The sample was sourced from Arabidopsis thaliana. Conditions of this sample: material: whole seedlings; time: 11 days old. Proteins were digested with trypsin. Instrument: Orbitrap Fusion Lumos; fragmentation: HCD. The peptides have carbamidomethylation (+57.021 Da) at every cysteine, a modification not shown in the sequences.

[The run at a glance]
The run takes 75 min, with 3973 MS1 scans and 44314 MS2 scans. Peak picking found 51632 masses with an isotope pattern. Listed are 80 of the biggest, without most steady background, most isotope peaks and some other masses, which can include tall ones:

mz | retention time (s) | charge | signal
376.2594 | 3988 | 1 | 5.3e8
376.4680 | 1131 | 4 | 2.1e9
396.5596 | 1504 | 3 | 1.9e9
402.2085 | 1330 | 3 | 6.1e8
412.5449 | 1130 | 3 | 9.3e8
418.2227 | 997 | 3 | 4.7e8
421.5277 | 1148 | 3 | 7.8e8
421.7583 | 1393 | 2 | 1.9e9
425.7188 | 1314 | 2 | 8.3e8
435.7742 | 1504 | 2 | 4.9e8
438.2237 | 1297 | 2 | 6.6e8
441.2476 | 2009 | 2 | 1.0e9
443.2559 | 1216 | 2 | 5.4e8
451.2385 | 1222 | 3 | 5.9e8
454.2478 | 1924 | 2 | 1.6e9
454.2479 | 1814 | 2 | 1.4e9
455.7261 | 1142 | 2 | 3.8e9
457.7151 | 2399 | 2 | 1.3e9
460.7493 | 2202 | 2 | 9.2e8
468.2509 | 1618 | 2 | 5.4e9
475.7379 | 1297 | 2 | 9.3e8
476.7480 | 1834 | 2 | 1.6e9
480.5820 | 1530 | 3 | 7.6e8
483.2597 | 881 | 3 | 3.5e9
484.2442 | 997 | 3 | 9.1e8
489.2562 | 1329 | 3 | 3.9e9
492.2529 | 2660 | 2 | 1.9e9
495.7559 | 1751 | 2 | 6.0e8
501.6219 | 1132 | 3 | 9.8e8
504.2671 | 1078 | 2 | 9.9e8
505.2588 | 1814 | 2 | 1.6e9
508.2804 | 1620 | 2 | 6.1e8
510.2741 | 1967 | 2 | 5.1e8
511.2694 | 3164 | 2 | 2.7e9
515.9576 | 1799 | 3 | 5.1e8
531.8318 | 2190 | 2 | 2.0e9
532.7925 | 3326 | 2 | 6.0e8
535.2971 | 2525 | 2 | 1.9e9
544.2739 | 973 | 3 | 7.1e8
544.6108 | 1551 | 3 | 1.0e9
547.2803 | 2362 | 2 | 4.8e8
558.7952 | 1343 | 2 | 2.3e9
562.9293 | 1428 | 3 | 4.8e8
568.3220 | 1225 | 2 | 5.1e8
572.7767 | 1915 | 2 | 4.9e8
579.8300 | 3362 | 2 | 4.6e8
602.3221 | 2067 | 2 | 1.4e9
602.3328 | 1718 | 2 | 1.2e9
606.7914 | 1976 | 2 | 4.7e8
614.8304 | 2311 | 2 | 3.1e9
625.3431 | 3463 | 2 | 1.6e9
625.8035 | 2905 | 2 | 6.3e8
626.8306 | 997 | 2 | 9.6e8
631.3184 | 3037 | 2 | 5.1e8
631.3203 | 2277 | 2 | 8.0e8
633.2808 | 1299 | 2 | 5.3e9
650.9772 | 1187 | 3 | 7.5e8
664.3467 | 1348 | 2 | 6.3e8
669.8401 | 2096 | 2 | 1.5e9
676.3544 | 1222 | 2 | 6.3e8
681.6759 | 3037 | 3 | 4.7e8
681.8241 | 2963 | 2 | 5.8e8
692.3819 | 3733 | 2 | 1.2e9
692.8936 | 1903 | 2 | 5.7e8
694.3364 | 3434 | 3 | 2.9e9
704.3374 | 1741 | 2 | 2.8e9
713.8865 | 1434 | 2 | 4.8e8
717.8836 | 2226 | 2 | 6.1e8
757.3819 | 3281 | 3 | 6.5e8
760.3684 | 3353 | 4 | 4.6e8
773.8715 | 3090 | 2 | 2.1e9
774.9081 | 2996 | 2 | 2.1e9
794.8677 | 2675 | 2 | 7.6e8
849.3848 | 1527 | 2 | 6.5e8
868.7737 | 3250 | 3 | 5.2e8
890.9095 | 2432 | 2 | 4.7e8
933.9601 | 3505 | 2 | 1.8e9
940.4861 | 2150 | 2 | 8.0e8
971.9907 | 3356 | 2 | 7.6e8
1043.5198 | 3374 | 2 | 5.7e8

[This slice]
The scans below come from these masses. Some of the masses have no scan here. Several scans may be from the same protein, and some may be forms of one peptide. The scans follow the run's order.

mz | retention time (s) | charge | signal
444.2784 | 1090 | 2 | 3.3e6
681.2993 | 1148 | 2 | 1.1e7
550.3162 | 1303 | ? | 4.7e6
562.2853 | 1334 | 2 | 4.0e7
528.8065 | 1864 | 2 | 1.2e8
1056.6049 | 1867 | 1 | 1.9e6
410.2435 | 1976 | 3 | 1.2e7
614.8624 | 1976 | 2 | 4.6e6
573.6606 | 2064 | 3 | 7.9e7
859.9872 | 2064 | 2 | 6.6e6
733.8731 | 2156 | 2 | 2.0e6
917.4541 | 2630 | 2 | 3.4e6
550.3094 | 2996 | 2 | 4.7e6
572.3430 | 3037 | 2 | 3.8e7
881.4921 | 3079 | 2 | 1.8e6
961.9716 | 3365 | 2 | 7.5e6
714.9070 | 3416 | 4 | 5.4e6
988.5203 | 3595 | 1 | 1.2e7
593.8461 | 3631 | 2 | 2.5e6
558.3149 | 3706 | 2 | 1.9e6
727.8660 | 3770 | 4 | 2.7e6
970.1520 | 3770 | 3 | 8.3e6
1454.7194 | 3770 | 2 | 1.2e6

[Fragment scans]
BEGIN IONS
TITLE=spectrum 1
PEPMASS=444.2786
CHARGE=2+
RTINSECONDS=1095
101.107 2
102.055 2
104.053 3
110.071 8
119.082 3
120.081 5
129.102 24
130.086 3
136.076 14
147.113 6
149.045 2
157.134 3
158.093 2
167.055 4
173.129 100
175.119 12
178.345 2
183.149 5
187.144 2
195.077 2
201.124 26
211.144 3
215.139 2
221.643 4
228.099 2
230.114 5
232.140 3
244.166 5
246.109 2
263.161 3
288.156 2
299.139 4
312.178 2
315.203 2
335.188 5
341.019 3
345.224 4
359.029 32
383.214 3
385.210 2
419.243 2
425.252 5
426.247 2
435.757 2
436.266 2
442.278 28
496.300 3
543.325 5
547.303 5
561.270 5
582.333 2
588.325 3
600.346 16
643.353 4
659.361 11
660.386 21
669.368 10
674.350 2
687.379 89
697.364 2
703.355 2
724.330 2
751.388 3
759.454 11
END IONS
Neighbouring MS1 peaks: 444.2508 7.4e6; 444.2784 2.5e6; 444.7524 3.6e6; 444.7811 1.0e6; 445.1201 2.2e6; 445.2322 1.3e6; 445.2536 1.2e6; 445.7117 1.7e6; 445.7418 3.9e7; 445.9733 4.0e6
Candidates, best first:
1. KVLQMLR [0.99]
Protein: Glycolate oxidase 1 (GLO1, Q9LRR9) (or a close relative)
Fragment assignments: 101.11 [a1]; 104.05 [imm. M]; 158.09 [y1-17]; 175.12 [y1]; 211.14 [b2-17]; 419.24 [y3]; 547.30 [y4]; 660.39 [y5]; 759.45 [y6]

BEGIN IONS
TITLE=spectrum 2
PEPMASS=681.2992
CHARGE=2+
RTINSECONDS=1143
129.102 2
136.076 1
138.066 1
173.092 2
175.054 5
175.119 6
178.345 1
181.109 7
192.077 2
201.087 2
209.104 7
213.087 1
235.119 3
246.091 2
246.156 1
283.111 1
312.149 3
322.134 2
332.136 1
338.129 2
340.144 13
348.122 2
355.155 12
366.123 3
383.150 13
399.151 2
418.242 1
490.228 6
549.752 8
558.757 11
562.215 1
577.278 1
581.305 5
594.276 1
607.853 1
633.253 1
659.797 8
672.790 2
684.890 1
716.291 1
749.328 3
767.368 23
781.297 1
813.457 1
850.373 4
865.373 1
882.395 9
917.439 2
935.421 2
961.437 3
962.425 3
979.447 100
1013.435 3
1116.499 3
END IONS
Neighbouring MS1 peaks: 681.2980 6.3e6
Candidates, best first:
1. [+43.0058]-MAHPDGEYATAR [0.90]
Protein: Glycolate oxidase 1 (GLO1, Q9LRR9) (or a close relative)
Fragment assignments: 136.08 [imm. Y]; 173.09 [int. AT]; 175.05 [b1]; 175.12 [y1]; 181.11 [int. AH-28]; 209.10 [int. AH]; 213.09 [int. PD]; 235.12 [int. HP]; 246.09 [b2]; 246.16 [y2]; 355.16 [a3]; 383.15 [b3]; 399.15 [int. PDGE]; 418.24 [y4]; 490.23 [y9^2]; 549.75 [y10-18^2]; 558.76 [y10^2]; 562.22 [int. PDGEY]; 581.31 [y5]; 594.28 [y11^2]; 633.25 [int. PDGEYA]; 672.79 [prec-17^2]; 767.37 [y7]; 781.30 [b7]; 865.37 [y8-17]; 882.40 [y8]; 961.44 [y9-18]; 962.43 [y9-17]; 979.45 [y9]; 1116.50 [y10]

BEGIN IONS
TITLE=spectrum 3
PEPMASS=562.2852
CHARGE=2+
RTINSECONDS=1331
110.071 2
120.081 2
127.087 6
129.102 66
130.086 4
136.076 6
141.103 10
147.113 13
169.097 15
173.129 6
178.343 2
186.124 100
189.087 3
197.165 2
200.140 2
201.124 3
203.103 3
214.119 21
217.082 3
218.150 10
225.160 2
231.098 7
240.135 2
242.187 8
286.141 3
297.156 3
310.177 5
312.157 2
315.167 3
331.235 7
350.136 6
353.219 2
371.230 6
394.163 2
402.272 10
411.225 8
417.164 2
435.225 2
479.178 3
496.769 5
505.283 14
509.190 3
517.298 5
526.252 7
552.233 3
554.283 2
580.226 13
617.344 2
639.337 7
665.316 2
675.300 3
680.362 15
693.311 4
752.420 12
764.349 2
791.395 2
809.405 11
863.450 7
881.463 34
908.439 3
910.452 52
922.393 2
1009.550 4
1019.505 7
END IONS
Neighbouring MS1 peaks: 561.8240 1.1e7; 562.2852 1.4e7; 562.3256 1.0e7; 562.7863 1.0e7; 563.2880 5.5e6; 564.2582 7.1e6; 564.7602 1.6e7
Candidates, best first:
1. NVTEYDAIAK [0.99]
Protein: Glycolate oxidase 1 (GLO1, Q9LRR9) (or a close relative)
Fragment assignments: 129.10 [y1-18]; 130.09 [y1-17]; 136.08 [imm. Y]; 147.11 [y1]; 186.12 [a2]; 200.14 [y2-18]; 201.12 [y2-17]; 203.10 [int. TE-28]; 214.12 [b2]; 218.15 [y2]; 231.10 [int. TE]; 297.16 [b3-18]; 315.17 [b3]; 331.24 [y3]; 350.14 [int. YDA]; 394.16 [int. TEY]; 402.27 [y4]; 479.18 [int. EYDA]; 509.19 [int. TEYD]; 517.30 [y5]; 680.36 [y6]; 791.40 [y7-18]; 809.41 [y7]; 910.45 [y8]

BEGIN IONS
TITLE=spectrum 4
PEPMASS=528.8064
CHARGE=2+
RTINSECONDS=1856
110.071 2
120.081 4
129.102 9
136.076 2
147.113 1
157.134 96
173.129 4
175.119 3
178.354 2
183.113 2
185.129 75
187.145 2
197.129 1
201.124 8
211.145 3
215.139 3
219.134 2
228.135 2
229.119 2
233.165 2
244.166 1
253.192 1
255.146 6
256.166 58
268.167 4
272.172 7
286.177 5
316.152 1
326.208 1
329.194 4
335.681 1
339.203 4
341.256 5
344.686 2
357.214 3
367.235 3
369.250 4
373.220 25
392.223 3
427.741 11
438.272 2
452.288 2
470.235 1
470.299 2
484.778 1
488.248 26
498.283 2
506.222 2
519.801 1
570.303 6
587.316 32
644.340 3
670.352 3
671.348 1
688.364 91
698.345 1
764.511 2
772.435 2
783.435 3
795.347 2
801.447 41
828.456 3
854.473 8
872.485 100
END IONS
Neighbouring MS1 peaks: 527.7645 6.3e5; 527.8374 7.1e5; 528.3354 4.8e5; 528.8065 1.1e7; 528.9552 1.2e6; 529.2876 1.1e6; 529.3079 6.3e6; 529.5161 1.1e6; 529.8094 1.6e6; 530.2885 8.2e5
Candidates, best first:
1. AIALTVDTPR [0.99]
Protein: Glycolate oxidase 1 (GLO1, Q9LRR9) (or a close relative)
Fragment assignments: 157.13 [a2]; 173.13 [int. TV-28]; 175.12 [y1]; 183.11 [int. TV-18]; 185.13 [b2]; 187.15 [int. LT-28]; 197.13 [int. LT-18]; 201.12 [int. TV]; 215.14 [int. LT]; 255.15 [y2-17]; 256.17 [b3]; 268.17 [int. ALT-18]; 272.17 [y2]; 286.18 [int. ALT]; 316.15 [int. TVD]; 335.68 [y6-18^2]; 341.26 [a4]; 344.69 [y6^2]; 369.25 [b4]; 373.22 [y3]; 392.22 [y7-18^2]; 427.74 [y8-18^2]; 452.29 [b5-18]; 470.24 [y4-18]; 470.30 [b5]; 484.78 [y9-17^2]; 488.25 [y4]; 519.80 [prec-18^2]; 587.32 [y5]; 670.35 [y6-18]; 688.36 [y6]; 783.44 [y7-18]; 801.45 [y7]; 854.47 [y8-18]; 872.49 [y8]

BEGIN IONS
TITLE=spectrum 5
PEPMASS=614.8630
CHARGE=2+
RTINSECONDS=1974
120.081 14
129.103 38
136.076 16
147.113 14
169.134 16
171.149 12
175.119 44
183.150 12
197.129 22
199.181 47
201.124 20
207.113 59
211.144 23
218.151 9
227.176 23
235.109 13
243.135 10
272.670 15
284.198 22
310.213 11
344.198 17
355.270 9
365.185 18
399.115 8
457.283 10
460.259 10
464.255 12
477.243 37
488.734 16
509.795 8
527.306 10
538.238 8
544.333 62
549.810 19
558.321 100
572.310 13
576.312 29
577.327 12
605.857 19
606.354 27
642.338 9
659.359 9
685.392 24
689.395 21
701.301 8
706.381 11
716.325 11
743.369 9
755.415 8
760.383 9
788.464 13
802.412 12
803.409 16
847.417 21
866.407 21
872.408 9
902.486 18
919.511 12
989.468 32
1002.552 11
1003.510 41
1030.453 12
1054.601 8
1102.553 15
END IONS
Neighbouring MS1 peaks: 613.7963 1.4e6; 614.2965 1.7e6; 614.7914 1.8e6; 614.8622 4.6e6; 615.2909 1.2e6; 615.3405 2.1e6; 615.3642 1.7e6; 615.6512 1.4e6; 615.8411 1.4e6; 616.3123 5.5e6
Candidates, best first:
1. IPVFLDGGVRR [0.99]
Protein: Glycolate oxidase 1 (GLO1, Q9LRR9) (or a close relative)
Fragment assignments: 120.08 [imm. F]; 175.12 [y1]; 183.15 [a2]; 211.14 [b2]; 272.67 [y5^2]; 310.21 [b3]; 344.20 [int. PVF]; 457.28 [b4]; 460.26 [y8^2]; 509.80 [y9^2]; 527.31 [y5-17]; 544.33 [y5]; 549.81 [y10-17^2]; 558.32 [y10^2]; 572.31 [int. PVFLD]; 605.86 [prec-18^2]; 606.35 [prec-17^2]; 642.34 [y6-17]; 659.36 [y6]; 685.39 [b6]; 755.42 [y7-17]; 902.49 [y8-17]; 919.51 [y8]; 1054.60 [b10]
Apparently also in the isolation window: SFQCELVM[+15.9949]AK/2 at m/z 614.79, with 147.11 [y1]; 218.15 [y2]; 235.11 [b2]; 365.19 [y3]; 464.26 [y4]; 706.38 [y6]; 866.41 [y7]

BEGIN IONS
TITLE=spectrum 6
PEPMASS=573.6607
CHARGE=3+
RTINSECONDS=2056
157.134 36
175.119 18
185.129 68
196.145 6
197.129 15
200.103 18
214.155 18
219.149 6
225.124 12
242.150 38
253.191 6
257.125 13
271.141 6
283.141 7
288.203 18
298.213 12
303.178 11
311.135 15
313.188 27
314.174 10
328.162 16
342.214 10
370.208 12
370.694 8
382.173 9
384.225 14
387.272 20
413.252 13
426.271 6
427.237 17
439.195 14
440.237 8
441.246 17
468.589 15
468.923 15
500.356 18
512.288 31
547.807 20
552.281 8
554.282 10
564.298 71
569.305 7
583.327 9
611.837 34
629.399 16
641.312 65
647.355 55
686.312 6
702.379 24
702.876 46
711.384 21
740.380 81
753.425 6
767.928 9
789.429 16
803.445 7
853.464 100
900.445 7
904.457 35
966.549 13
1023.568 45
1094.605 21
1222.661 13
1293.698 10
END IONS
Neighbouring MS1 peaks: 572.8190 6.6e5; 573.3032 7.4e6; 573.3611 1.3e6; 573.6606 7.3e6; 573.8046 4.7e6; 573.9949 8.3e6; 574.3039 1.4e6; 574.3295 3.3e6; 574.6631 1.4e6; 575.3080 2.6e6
Candidates, best first:
1. IAIQAGAAGIIVSNHGAR [0.99]
Protein: Glycolate oxidase 1 (GLO1, Q9LRR9) (or a close relative)
Fragment assignments: 157.13 [a2]; 175.12 [y1]; 185.13 [b2]; 200.10 [int. QA]; 257.13 [int. QAG]; 271.14 [int. AGAA]; 298.21 [b3]; 303.18 [y3]; 313.19 [int. AIQ]; 328.16 [int. QAGA]; 370.21 [int. IQAG]; 370.69 [y7^2]; 384.23 [int. AIQA]; 426.27 [b4]; 427.24 [y8^2]; 440.24 [y4]; 512.29 [y10^2]; 547.81 [y11^2]; 554.28 [y5]; 583.33 [y12^2]; 611.84 [y13^2]; 641.31 [y6]; 647.36 [y14^2]; 702.38 [y15-18^2]; 702.88 [y15-17^2]; 711.38 [y15^2]; 740.38 [y7]; 753.43 [b9]; 767.93 [y16^2]; 803.45 [y17^2]; 853.46 [y8]; 966.55 [y9]; 1023.57 [y10]; 1094.61 [y11]; 1222.66 [y13]; 1293.70 [y14]
Apparently also in the isolation window: QLDCELVIR/2 at m/z 573.30, with 242.15 [b2]; 288.20 [y2]; 387.27 [y3]; 500.36 [y4]; 629.40 [y5]; 789.43 [y6]; 904.46 [y7]

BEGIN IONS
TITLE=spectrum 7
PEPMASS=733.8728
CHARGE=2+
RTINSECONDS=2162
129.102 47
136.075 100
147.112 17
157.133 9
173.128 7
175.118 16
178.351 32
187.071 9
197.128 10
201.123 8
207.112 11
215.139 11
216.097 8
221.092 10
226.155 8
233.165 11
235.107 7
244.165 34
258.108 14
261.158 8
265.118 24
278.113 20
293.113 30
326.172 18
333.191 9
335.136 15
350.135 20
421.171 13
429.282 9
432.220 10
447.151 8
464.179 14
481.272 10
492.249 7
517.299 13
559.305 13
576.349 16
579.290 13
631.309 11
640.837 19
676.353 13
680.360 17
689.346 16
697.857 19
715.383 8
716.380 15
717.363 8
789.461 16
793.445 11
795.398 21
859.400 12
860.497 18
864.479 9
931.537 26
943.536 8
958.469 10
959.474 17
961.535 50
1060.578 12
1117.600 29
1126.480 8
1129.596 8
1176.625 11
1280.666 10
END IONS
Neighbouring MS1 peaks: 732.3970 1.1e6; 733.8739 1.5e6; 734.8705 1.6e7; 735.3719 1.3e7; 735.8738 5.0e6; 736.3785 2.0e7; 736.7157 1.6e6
Against scan 3, the neutral mass is about 343.18 Da heavier. Recurring here: that scan's y1, y5 and y6.
Candidates, best first:
1. EITNVTEYDAIAK [0.90]
Protein: Glycolate oxidase 1 (GLO1, Q9LRR9) (or a close relative)
Fragment assignments: 129.10 [y1-18]; 136.08 [imm. Y]; 147.11 [y1]; 201.12 [y2-17]; 215.14 [a2]; 326.17 [b3-18]; 517.30 [y5]; 680.36 [y6]
Apparently also in the isolation window: YETNPALYGELAK/2 at m/z 734.87, with 293.11 [b2]; 793.45 [y7]; 864.48 [y8]; 961.54 [y9]; 1176.63 [y11]

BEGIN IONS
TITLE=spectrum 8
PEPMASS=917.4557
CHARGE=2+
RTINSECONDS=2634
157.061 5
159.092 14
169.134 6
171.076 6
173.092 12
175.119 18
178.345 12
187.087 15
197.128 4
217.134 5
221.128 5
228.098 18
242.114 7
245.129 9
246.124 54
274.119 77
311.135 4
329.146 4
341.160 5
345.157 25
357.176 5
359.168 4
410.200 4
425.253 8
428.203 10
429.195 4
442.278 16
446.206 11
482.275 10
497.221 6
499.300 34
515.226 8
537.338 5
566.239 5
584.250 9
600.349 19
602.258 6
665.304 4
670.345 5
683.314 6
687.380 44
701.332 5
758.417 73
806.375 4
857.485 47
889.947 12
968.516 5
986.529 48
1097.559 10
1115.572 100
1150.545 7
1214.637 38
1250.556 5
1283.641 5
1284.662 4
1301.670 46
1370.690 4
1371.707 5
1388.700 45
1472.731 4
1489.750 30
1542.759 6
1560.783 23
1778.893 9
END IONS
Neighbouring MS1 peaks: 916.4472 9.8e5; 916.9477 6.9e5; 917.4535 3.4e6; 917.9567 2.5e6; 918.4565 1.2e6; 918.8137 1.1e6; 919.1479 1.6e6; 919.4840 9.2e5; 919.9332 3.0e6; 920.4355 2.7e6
Candidates, best first:
1. SWATSSVEEVASTGPGIR [0.99]
Protein: Glycolate oxidase 1 (GLO1, Q9LRR9) (or a close relative)
Fragment assignments: 159.09 [imm. W]; 173.09 [int. AT]; 175.12 [y1]; 246.12 [a2]; 274.12 [b2]; 345.16 [b3]; 425.25 [y4-17]; 442.28 [y4]; 446.21 [b4]; 482.28 [y5-17]; 499.30 [y5]; 515.23 [b5-18]; 600.35 [y6]; 602.26 [b6-18]; 687.38 [y7]; 701.33 [b7-18]; 758.42 [y8]; 857.49 [y9]; 968.52 [y10-18]; 986.53 [y10]; 1097.56 [y11-18]; 1115.57 [y11]; 1214.64 [y12]; 1301.67 [y13]; 1370.69 [y14-18]; 1388.70 [y14]; 1472.73 [y15-17]; 1489.75 [y15]; 1560.78 [y16]

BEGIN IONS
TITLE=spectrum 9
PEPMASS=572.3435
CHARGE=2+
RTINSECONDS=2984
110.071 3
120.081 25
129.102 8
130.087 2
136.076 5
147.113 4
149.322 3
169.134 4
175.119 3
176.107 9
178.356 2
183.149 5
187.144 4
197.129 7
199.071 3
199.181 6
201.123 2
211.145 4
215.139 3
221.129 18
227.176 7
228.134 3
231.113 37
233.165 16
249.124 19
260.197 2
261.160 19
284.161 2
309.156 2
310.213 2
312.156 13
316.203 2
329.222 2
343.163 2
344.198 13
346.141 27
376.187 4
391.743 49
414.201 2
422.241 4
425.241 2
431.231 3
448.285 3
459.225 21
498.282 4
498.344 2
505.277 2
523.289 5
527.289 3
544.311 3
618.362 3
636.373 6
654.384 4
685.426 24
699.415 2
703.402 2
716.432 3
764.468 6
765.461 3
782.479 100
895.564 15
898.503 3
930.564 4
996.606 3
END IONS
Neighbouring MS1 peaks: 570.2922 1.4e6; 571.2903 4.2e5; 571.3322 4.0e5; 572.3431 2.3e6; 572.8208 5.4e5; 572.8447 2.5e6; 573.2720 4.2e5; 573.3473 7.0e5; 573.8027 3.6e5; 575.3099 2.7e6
Candidates, best first:
1. FTLPPNLTLK [0.99]
Protein: Glycolate oxidase 1 (GLO1, Q9LRR9) (or a close relative)
Fragment assignments: 120.08 [imm. F]; 129.10 [y1-18]; 130.09 [y1-17]; 147.11 [y1]; 183.15 [int. LP-28]; 187.14 [int. TL-28]; 197.13 [int. TL-18]; 211.15 [int. LP]; 215.14 [int. TL]; 221.13 [a2]; 228.13 [int. NL]; 231.11 [b2-18]; 249.12 [b2]; 260.20 [y2]; 309.16 [int. PPN]; 344.20 [b3-18]; 391.74 [y7^2]; 422.24 [int. LPPN]; 448.29 [y8^2]; 523.29 [int. PPNLT]; 636.37 [int. PPNLTL]; 685.43 [y6]; 764.47 [y7-18]; 782.48 [y7]; 895.56 [y8]; 996.61 [y9]

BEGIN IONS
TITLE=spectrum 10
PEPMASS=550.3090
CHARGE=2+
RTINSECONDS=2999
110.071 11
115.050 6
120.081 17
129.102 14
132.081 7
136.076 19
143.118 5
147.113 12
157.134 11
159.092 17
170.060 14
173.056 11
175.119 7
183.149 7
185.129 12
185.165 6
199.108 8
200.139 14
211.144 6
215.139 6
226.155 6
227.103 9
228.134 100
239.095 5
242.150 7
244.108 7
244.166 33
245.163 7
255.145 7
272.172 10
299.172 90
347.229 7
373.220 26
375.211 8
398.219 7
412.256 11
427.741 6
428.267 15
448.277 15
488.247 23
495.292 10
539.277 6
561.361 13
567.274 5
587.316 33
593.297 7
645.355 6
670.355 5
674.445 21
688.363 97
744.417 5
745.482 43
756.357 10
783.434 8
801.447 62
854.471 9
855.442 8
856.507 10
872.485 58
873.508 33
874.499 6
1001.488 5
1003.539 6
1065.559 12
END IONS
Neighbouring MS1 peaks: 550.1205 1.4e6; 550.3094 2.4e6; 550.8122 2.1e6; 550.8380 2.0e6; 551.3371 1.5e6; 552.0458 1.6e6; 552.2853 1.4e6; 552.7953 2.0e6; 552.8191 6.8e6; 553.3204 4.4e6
Compared with scan 4, the neutral mass is about 43.01 Da heavier. The peaks in common include that scan's y1, y2, y3, y4, y5, y6, y7 and y8. Shifted by that mass: scan 4's b2 to 228.13, b3 to 299.17, b4 to 412.26.
Candidates, best first:
1. [+43.0058]-AIALTVDTPR [0.85]
Protein: Glycolate oxidase 1 (GLO1, Q9LRR9) (or a close relative)
Fragment assignments: 115.05 [b1]; 157.13 [int. IA-28]; 175.12 [y1]; 185.13 [int. IA]; 199.11 [int. TP]; 200.14 [a2]; 215.14 [int. LT]; 228.13 [b2]; 255.15 [y2-17]; 272.17 [y2]; 299.17 [b3]; 373.22 [y3]; 412.26 [b4]; 427.74 [y8-18^2]; 488.25 [y4]; 495.29 [b5-18]; 587.32 [y5]; 670.36 [y6-18]; 688.36 [y6]; 783.43 [y7-18]; 801.45 [y7]; 854.47 [y8-18]; 872.49 [y8]

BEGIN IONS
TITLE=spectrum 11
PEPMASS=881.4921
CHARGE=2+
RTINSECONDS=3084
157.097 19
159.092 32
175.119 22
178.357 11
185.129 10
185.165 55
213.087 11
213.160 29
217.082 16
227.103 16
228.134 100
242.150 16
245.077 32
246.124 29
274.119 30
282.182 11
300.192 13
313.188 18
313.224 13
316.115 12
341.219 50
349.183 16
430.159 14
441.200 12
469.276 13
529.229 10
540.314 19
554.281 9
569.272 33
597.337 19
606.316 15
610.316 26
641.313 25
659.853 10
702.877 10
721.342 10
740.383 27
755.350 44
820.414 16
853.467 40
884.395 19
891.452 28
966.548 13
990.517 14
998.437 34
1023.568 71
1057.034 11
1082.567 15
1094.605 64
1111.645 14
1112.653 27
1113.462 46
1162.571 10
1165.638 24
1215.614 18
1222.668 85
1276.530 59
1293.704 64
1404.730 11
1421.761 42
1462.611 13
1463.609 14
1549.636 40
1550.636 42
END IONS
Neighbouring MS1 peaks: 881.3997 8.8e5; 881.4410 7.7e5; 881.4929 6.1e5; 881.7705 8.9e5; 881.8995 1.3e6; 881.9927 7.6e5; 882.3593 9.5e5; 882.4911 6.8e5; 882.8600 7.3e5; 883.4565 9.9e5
Compared with scan 6, the neutral mass is about 43.01 Da heavier. The peaks in common include scan 6's y6, y7, y8, y9, y10, y11, y13 and y14. Moved by the same mass: that scan's b2 to 228.13, b3 to 341.22, b4 to 469.28.
Candidates, best first:
1. [+43.0058]-IAIQAGAAGIIVSNHGAR [0.90]
Protein: Glycolate oxidase 1 (GLO1, Q9LRR9) (or a close relative)
Fragment assignments: 157.10 [b1]; 175.12 [y1]; 185.13 [int. AI]; 185.17 [int. IV-28]; 213.16 [int. IV]; 228.13 [b2]; 242.15 [int. IQ]; 282.18 [int. IVS-18]; 300.19 [int. IVS]; 313.19 [int. AIQ]; 313.22 [a3]; 341.22 [b3]; 469.28 [b4]; 540.31 [b5]; 554.28 [y5]; 597.34 [b6]; 641.31 [y6]; 702.88 [y15-17^2]; 740.38 [y7]; 853.47 [y8]; 966.55 [y9]; 1023.57 [y10]; 1094.61 [y11]; 1165.64 [y12]; 1222.67 [y13]; 1293.70 [y14]; 1404.73 [y15-17]; 1421.76 [y15]

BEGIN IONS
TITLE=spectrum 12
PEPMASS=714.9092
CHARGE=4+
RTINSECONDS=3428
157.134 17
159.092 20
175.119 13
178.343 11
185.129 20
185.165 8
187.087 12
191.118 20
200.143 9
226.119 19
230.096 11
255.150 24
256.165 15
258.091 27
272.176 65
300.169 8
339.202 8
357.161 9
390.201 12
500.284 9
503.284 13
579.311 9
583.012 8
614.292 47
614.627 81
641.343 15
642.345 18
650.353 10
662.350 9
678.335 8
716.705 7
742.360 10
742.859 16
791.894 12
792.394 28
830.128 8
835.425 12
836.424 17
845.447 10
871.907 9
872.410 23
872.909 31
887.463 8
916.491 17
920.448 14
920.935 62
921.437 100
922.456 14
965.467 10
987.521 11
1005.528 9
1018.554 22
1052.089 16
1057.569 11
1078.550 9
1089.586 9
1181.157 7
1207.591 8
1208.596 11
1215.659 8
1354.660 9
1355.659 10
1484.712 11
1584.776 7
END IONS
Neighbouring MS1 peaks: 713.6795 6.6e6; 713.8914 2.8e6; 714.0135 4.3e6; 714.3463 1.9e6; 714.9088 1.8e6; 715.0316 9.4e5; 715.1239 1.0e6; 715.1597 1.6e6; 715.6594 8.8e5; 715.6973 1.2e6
Candidates, best first:
1. ALALGASGIFIGRPVVFSLAAEGEAGVRK [0.90]
Protein: Glycolate oxidase 1 (GLO1, Q9LRR9)
Fragment assignments: 157.13 [a2]; 185.13 [b2]; 256.17 [b3]; 830.13 [y25^3]; 845.45 [y8]; 916.49 [y9]; 987.52 [y10]; 1052.09 [y20^2]

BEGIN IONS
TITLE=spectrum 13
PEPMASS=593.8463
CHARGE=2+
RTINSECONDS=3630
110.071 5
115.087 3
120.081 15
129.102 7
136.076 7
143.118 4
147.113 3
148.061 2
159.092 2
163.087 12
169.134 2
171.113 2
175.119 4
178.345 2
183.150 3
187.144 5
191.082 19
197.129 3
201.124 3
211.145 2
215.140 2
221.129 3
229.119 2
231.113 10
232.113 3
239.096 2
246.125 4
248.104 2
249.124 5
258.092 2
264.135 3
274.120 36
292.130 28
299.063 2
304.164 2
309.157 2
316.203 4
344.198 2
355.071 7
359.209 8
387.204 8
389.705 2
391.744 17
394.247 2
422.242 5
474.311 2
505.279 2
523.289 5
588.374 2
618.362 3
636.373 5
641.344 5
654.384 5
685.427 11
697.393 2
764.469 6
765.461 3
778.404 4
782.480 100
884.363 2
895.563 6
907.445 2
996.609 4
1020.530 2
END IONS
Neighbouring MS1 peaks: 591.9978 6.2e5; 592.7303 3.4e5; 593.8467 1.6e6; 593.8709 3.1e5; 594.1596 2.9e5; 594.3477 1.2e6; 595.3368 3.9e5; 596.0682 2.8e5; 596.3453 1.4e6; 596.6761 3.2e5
Against scan 9, this peptide measures about 43.01 Da heavier. Shared peaks include scan 9's y1, y6, y7, y7^2, y8 and y9. Moved by the same mass: that scan's b2 to 292.13.
Candidates, best first:
1. [+43.0058]-FTLPPNLTLK [0.90]
Protein: Glycolate oxidase 1 (GLO1, Q9LRR9) (or a close relative)
Fragment assignments: 120.08 [imm. F]; 129.10 [y1-18]; 147.11 [y1]; 163.09 [a1]; 183.15 [int. LP-28]; 187.14 [int. TL-28]; 191.08 [b1]; 197.13 [int. TL-18]; 211.15 [int. LP]; 215.14 [int. TL]; 264.14 [a2]; 274.12 [b2-18]; 292.13 [b2]; 309.16 [int. PPN]; 387.20 [b3-18]; 391.74 [y7^2]; 422.24 [int. LPPN]; 523.29 [int. PPNLT]; 588.37 [y5]; 636.37 [int. PPNLTL]; 685.43 [y6]; 764.47 [y7-18]; 782.48 [y7]; 895.56 [y8]; 996.61 [y9]

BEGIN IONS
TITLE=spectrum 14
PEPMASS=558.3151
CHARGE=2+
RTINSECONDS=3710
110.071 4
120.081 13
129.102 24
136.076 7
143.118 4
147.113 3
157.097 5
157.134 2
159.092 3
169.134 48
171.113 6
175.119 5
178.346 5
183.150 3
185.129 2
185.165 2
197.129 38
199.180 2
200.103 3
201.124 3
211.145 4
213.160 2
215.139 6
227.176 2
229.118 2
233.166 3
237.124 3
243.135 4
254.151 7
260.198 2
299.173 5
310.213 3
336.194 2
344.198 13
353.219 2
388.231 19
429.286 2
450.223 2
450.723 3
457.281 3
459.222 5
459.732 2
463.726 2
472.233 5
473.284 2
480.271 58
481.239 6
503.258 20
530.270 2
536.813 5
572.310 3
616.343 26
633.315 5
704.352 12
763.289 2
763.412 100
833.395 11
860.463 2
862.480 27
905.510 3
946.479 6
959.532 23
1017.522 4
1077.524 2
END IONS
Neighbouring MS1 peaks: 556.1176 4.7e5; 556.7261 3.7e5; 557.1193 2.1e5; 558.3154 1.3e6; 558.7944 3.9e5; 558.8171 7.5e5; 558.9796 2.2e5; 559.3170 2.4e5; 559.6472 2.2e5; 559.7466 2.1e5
Candidates, best first:
1. [+43.0058]-IPVFLDGGVR [0.85]
Protein: Glycolate oxidase 1 (GLO1, Q9LRR9) (or a close relative)
Fragment assignments: 120.08 [imm. F]; 129.10 [a1]; 157.10 [b1]; 169.13 [int. PV-28]; 175.12 [y1]; 197.13 [int. PV]; 201.12 [int. LD-28]; 229.12 [int. LD]; 254.15 [b2]; 344.20 [int. PVF]; 353.22 [b3]; 388.23 [y4]; 457.28 [int. PVFL]; 480.27 [y9^2]; 503.26 [y5]; 572.31 [int. PVFLD]; 616.34 [y6]; 763.41 [y7]; 862.48 [y8]; 959.53 [y9]

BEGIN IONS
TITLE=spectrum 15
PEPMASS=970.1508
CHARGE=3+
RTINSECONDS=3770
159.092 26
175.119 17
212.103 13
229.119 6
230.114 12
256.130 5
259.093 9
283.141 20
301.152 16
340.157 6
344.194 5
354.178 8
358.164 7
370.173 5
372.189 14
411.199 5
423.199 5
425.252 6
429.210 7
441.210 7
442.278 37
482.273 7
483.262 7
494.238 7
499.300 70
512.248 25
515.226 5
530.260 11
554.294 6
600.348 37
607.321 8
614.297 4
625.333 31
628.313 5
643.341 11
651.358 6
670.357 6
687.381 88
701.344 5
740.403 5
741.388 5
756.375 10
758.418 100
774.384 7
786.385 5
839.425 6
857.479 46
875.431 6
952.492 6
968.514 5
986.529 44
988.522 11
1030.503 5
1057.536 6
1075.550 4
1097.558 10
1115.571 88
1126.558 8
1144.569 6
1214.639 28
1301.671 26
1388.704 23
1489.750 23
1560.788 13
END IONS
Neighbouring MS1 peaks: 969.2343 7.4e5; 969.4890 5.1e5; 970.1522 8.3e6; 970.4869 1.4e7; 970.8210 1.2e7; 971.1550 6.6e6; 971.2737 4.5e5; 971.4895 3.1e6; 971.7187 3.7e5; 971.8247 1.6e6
Relative to scan 8, this peptide measures about 1074.53 Da heavier. The peaks in common include that scan's y9, y10, y11, y12, y13, y14, y15 and y16.
Candidates, best first:
1. AASAAGTIMTLSSWATSSVEEVASTGPGIR [0.99]
Protein: Glycolate oxidase 1 (GLO1, Q9LRR9) (or a close relative)
Fragment assignments: 159.09 [imm. W]; 175.12 [y1]; 212.10 [b3-18]; 229.12 [int. VE]; 230.11 [b3]; 256.13 [int. TGP]; 259.09 [int. EE]; 283.14 [b4-18]; 301.15 [b4]; 344.19 [y7^2]; 354.18 [b5-18]; 358.16 [int. VEE]; 372.19 [b5]; 411.20 [b6-18]; 425.25 [y4-17]; 429.21 [b6]; 442.28 [y4]; 482.27 [y5-17]; 499.30 [y5]; 512.25 [b7-18]; 530.26 [b7]; 600.35 [y6]; 625.33 [b8-18]; 643.34 [b8]; 670.36 [y7-17]; 687.38 [y7]; 740.40 [y8-18]; 741.39 [y8-17]; 756.38 [b9-18]; 758.42 [y8]; 774.38 [b9]; 857.48 [y9]; 875.43 [b10]; 968.51 [y10-18]; 986.53 [y10]; 988.52 [b11]; 1057.54 [b12-18]; 1075.55 [b12]; 1097.56 [y11-18]; 1115.57 [y11]; 1144.57 [b13-18]; 1214.64 [y12]; 1301.67 [y13]; 1388.70 [y14]; 1489.75 [y15]; 1560.79 [y16]

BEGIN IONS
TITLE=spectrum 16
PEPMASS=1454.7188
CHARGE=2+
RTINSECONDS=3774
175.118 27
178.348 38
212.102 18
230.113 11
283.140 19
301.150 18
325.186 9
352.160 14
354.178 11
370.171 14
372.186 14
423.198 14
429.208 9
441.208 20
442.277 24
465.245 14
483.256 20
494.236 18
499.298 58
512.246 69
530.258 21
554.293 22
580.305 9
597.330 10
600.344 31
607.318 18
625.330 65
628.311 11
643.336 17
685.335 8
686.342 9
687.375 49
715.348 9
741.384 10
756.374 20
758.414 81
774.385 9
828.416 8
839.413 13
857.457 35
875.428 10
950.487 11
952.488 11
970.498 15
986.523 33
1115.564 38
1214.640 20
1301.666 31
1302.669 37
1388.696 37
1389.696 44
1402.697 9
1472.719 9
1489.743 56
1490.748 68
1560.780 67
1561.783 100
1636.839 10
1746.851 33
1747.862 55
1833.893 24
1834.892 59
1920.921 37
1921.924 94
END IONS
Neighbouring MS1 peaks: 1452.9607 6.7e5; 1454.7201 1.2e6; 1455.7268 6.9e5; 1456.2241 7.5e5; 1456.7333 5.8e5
Same neutral mass as scan 15, in a different charge state and at about the same time. The peaks in common include that scan's y8, y10, y11, y12, y13, y14, y15 and y16.
Candidates, best first:
1. AASAAGTIMTLSSWATSSVEEVASTGPGIR [0.99]
Protein: Glycolate oxidase 1 (GLO1, Q9LRR9) (or a close relative)
Fragment assignments: 175.12 [y1]; 212.10 [b3-18]; 230.11 [b3]; 283.14 [b4-18]; 301.15 [b4]; 325.19 [int. GPGI]; 354.18 [b5-18]; 372.19 [b5]; 429.21 [b6]; 442.28 [y4]; 499.30 [y5]; 512.25 [b7-18]; 530.26 [b7]; 600.34 [y6]; 625.33 [b8-18]; 643.34 [b8]; 687.38 [y7]; 741.38 [y8-17]; 756.37 [b9-18]; 758.41 [y8]; 774.39 [b9]; 875.43 [b10]; 970.50 [b11-18]; 986.52 [y10]; 1115.56 [y11]; 1214.64 [y12]; 1301.67 [y13]; 1302.67 [y13 isotope]; 1388.70 [y14]; 1389.70 [y14 isotope]; 1472.72 [y15-17]; 1489.74 [y15]; 1490.75 [y15 isotope]; 1560.78 [y16]; 1561.78 [y16 isotope]; 1746.85 [y17]; 1747.86 [y17 isotope]; 1833.89 [y18]; 1920.92 [y19]

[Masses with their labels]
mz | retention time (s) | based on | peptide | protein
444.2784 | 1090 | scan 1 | KVLQMLR | GLO1 (or a close relative)
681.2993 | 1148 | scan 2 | [+43.0058]-MAHPDGEYATAR | GLO1 (or a close relative)
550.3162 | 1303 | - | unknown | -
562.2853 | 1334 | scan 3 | NVTEYDAIAK | GLO1 (or a close relative)
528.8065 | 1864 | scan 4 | AIALTVDTPR | GLO1 (or a close relative)
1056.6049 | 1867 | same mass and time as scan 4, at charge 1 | AIALTVDTPR | GLO1 (or a close relative)
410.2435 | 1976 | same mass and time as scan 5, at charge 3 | IPVFLDGGVRR | GLO1 (or a close relative)
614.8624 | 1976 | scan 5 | IPVFLDGGVRR | GLO1 (or a close relative)
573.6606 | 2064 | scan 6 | IAIQAGAAGIIVSNHGAR | GLO1 (or a close relative)
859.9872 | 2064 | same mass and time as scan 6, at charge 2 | IAIQAGAAGIIVSNHGAR | GLO1 (or a close relative)
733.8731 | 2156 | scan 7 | EITNVTEYDAIAK | GLO1 (or a close relative)
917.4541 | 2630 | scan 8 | SWATSSVEEVASTGPGIR | GLO1 (or a close relative)
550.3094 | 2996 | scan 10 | [+43.0058]-AIALTVDTPR | GLO1 (or a close relative)
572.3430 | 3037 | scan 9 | FTLPPNLTLK | GLO1 (or a close relative)
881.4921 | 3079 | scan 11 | [+43.0058]-IAIQAGAAGIIVSNHGAR | GLO1 (or a close relative)
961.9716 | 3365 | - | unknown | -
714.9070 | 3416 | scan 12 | ALALGASGIFIGRPVVFSLAAEGEAGVRK | GLO1
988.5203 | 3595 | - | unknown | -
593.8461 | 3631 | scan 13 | [+43.0058]-FTLPPNLTLK | GLO1 (or a close relative)
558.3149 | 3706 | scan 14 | [+43.0058]-IPVFLDGGVR | GLO1 (or a close relative)
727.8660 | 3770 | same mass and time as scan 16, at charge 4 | AASAAGTIMTLSSWATSSVEEVASTGPGIR | GLO1 (or a close relative)
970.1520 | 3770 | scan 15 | AASAAGTIMTLSSWATSSVEEVASTGPGIR | GLO1 (or a close relative)
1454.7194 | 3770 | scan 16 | AASAAGTIMTLSSWATSSVEEVASTGPGIR | GLO1 (or a close relative)

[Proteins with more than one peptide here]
- Scans 1, 2, 3, 4, 5, 6, 7, 8, 9, 10, 11, 12, 13, 14, 15 and 16: 12 peptides of Glycolate oxidase 1 (GLO1, Q9LRR9). These scans cover residues 2-14, 83-124, 151-160, 172-181, 240-257, 280-290 and 297-331 of its 367 residues. 11 of the peptides could also come from a close relative.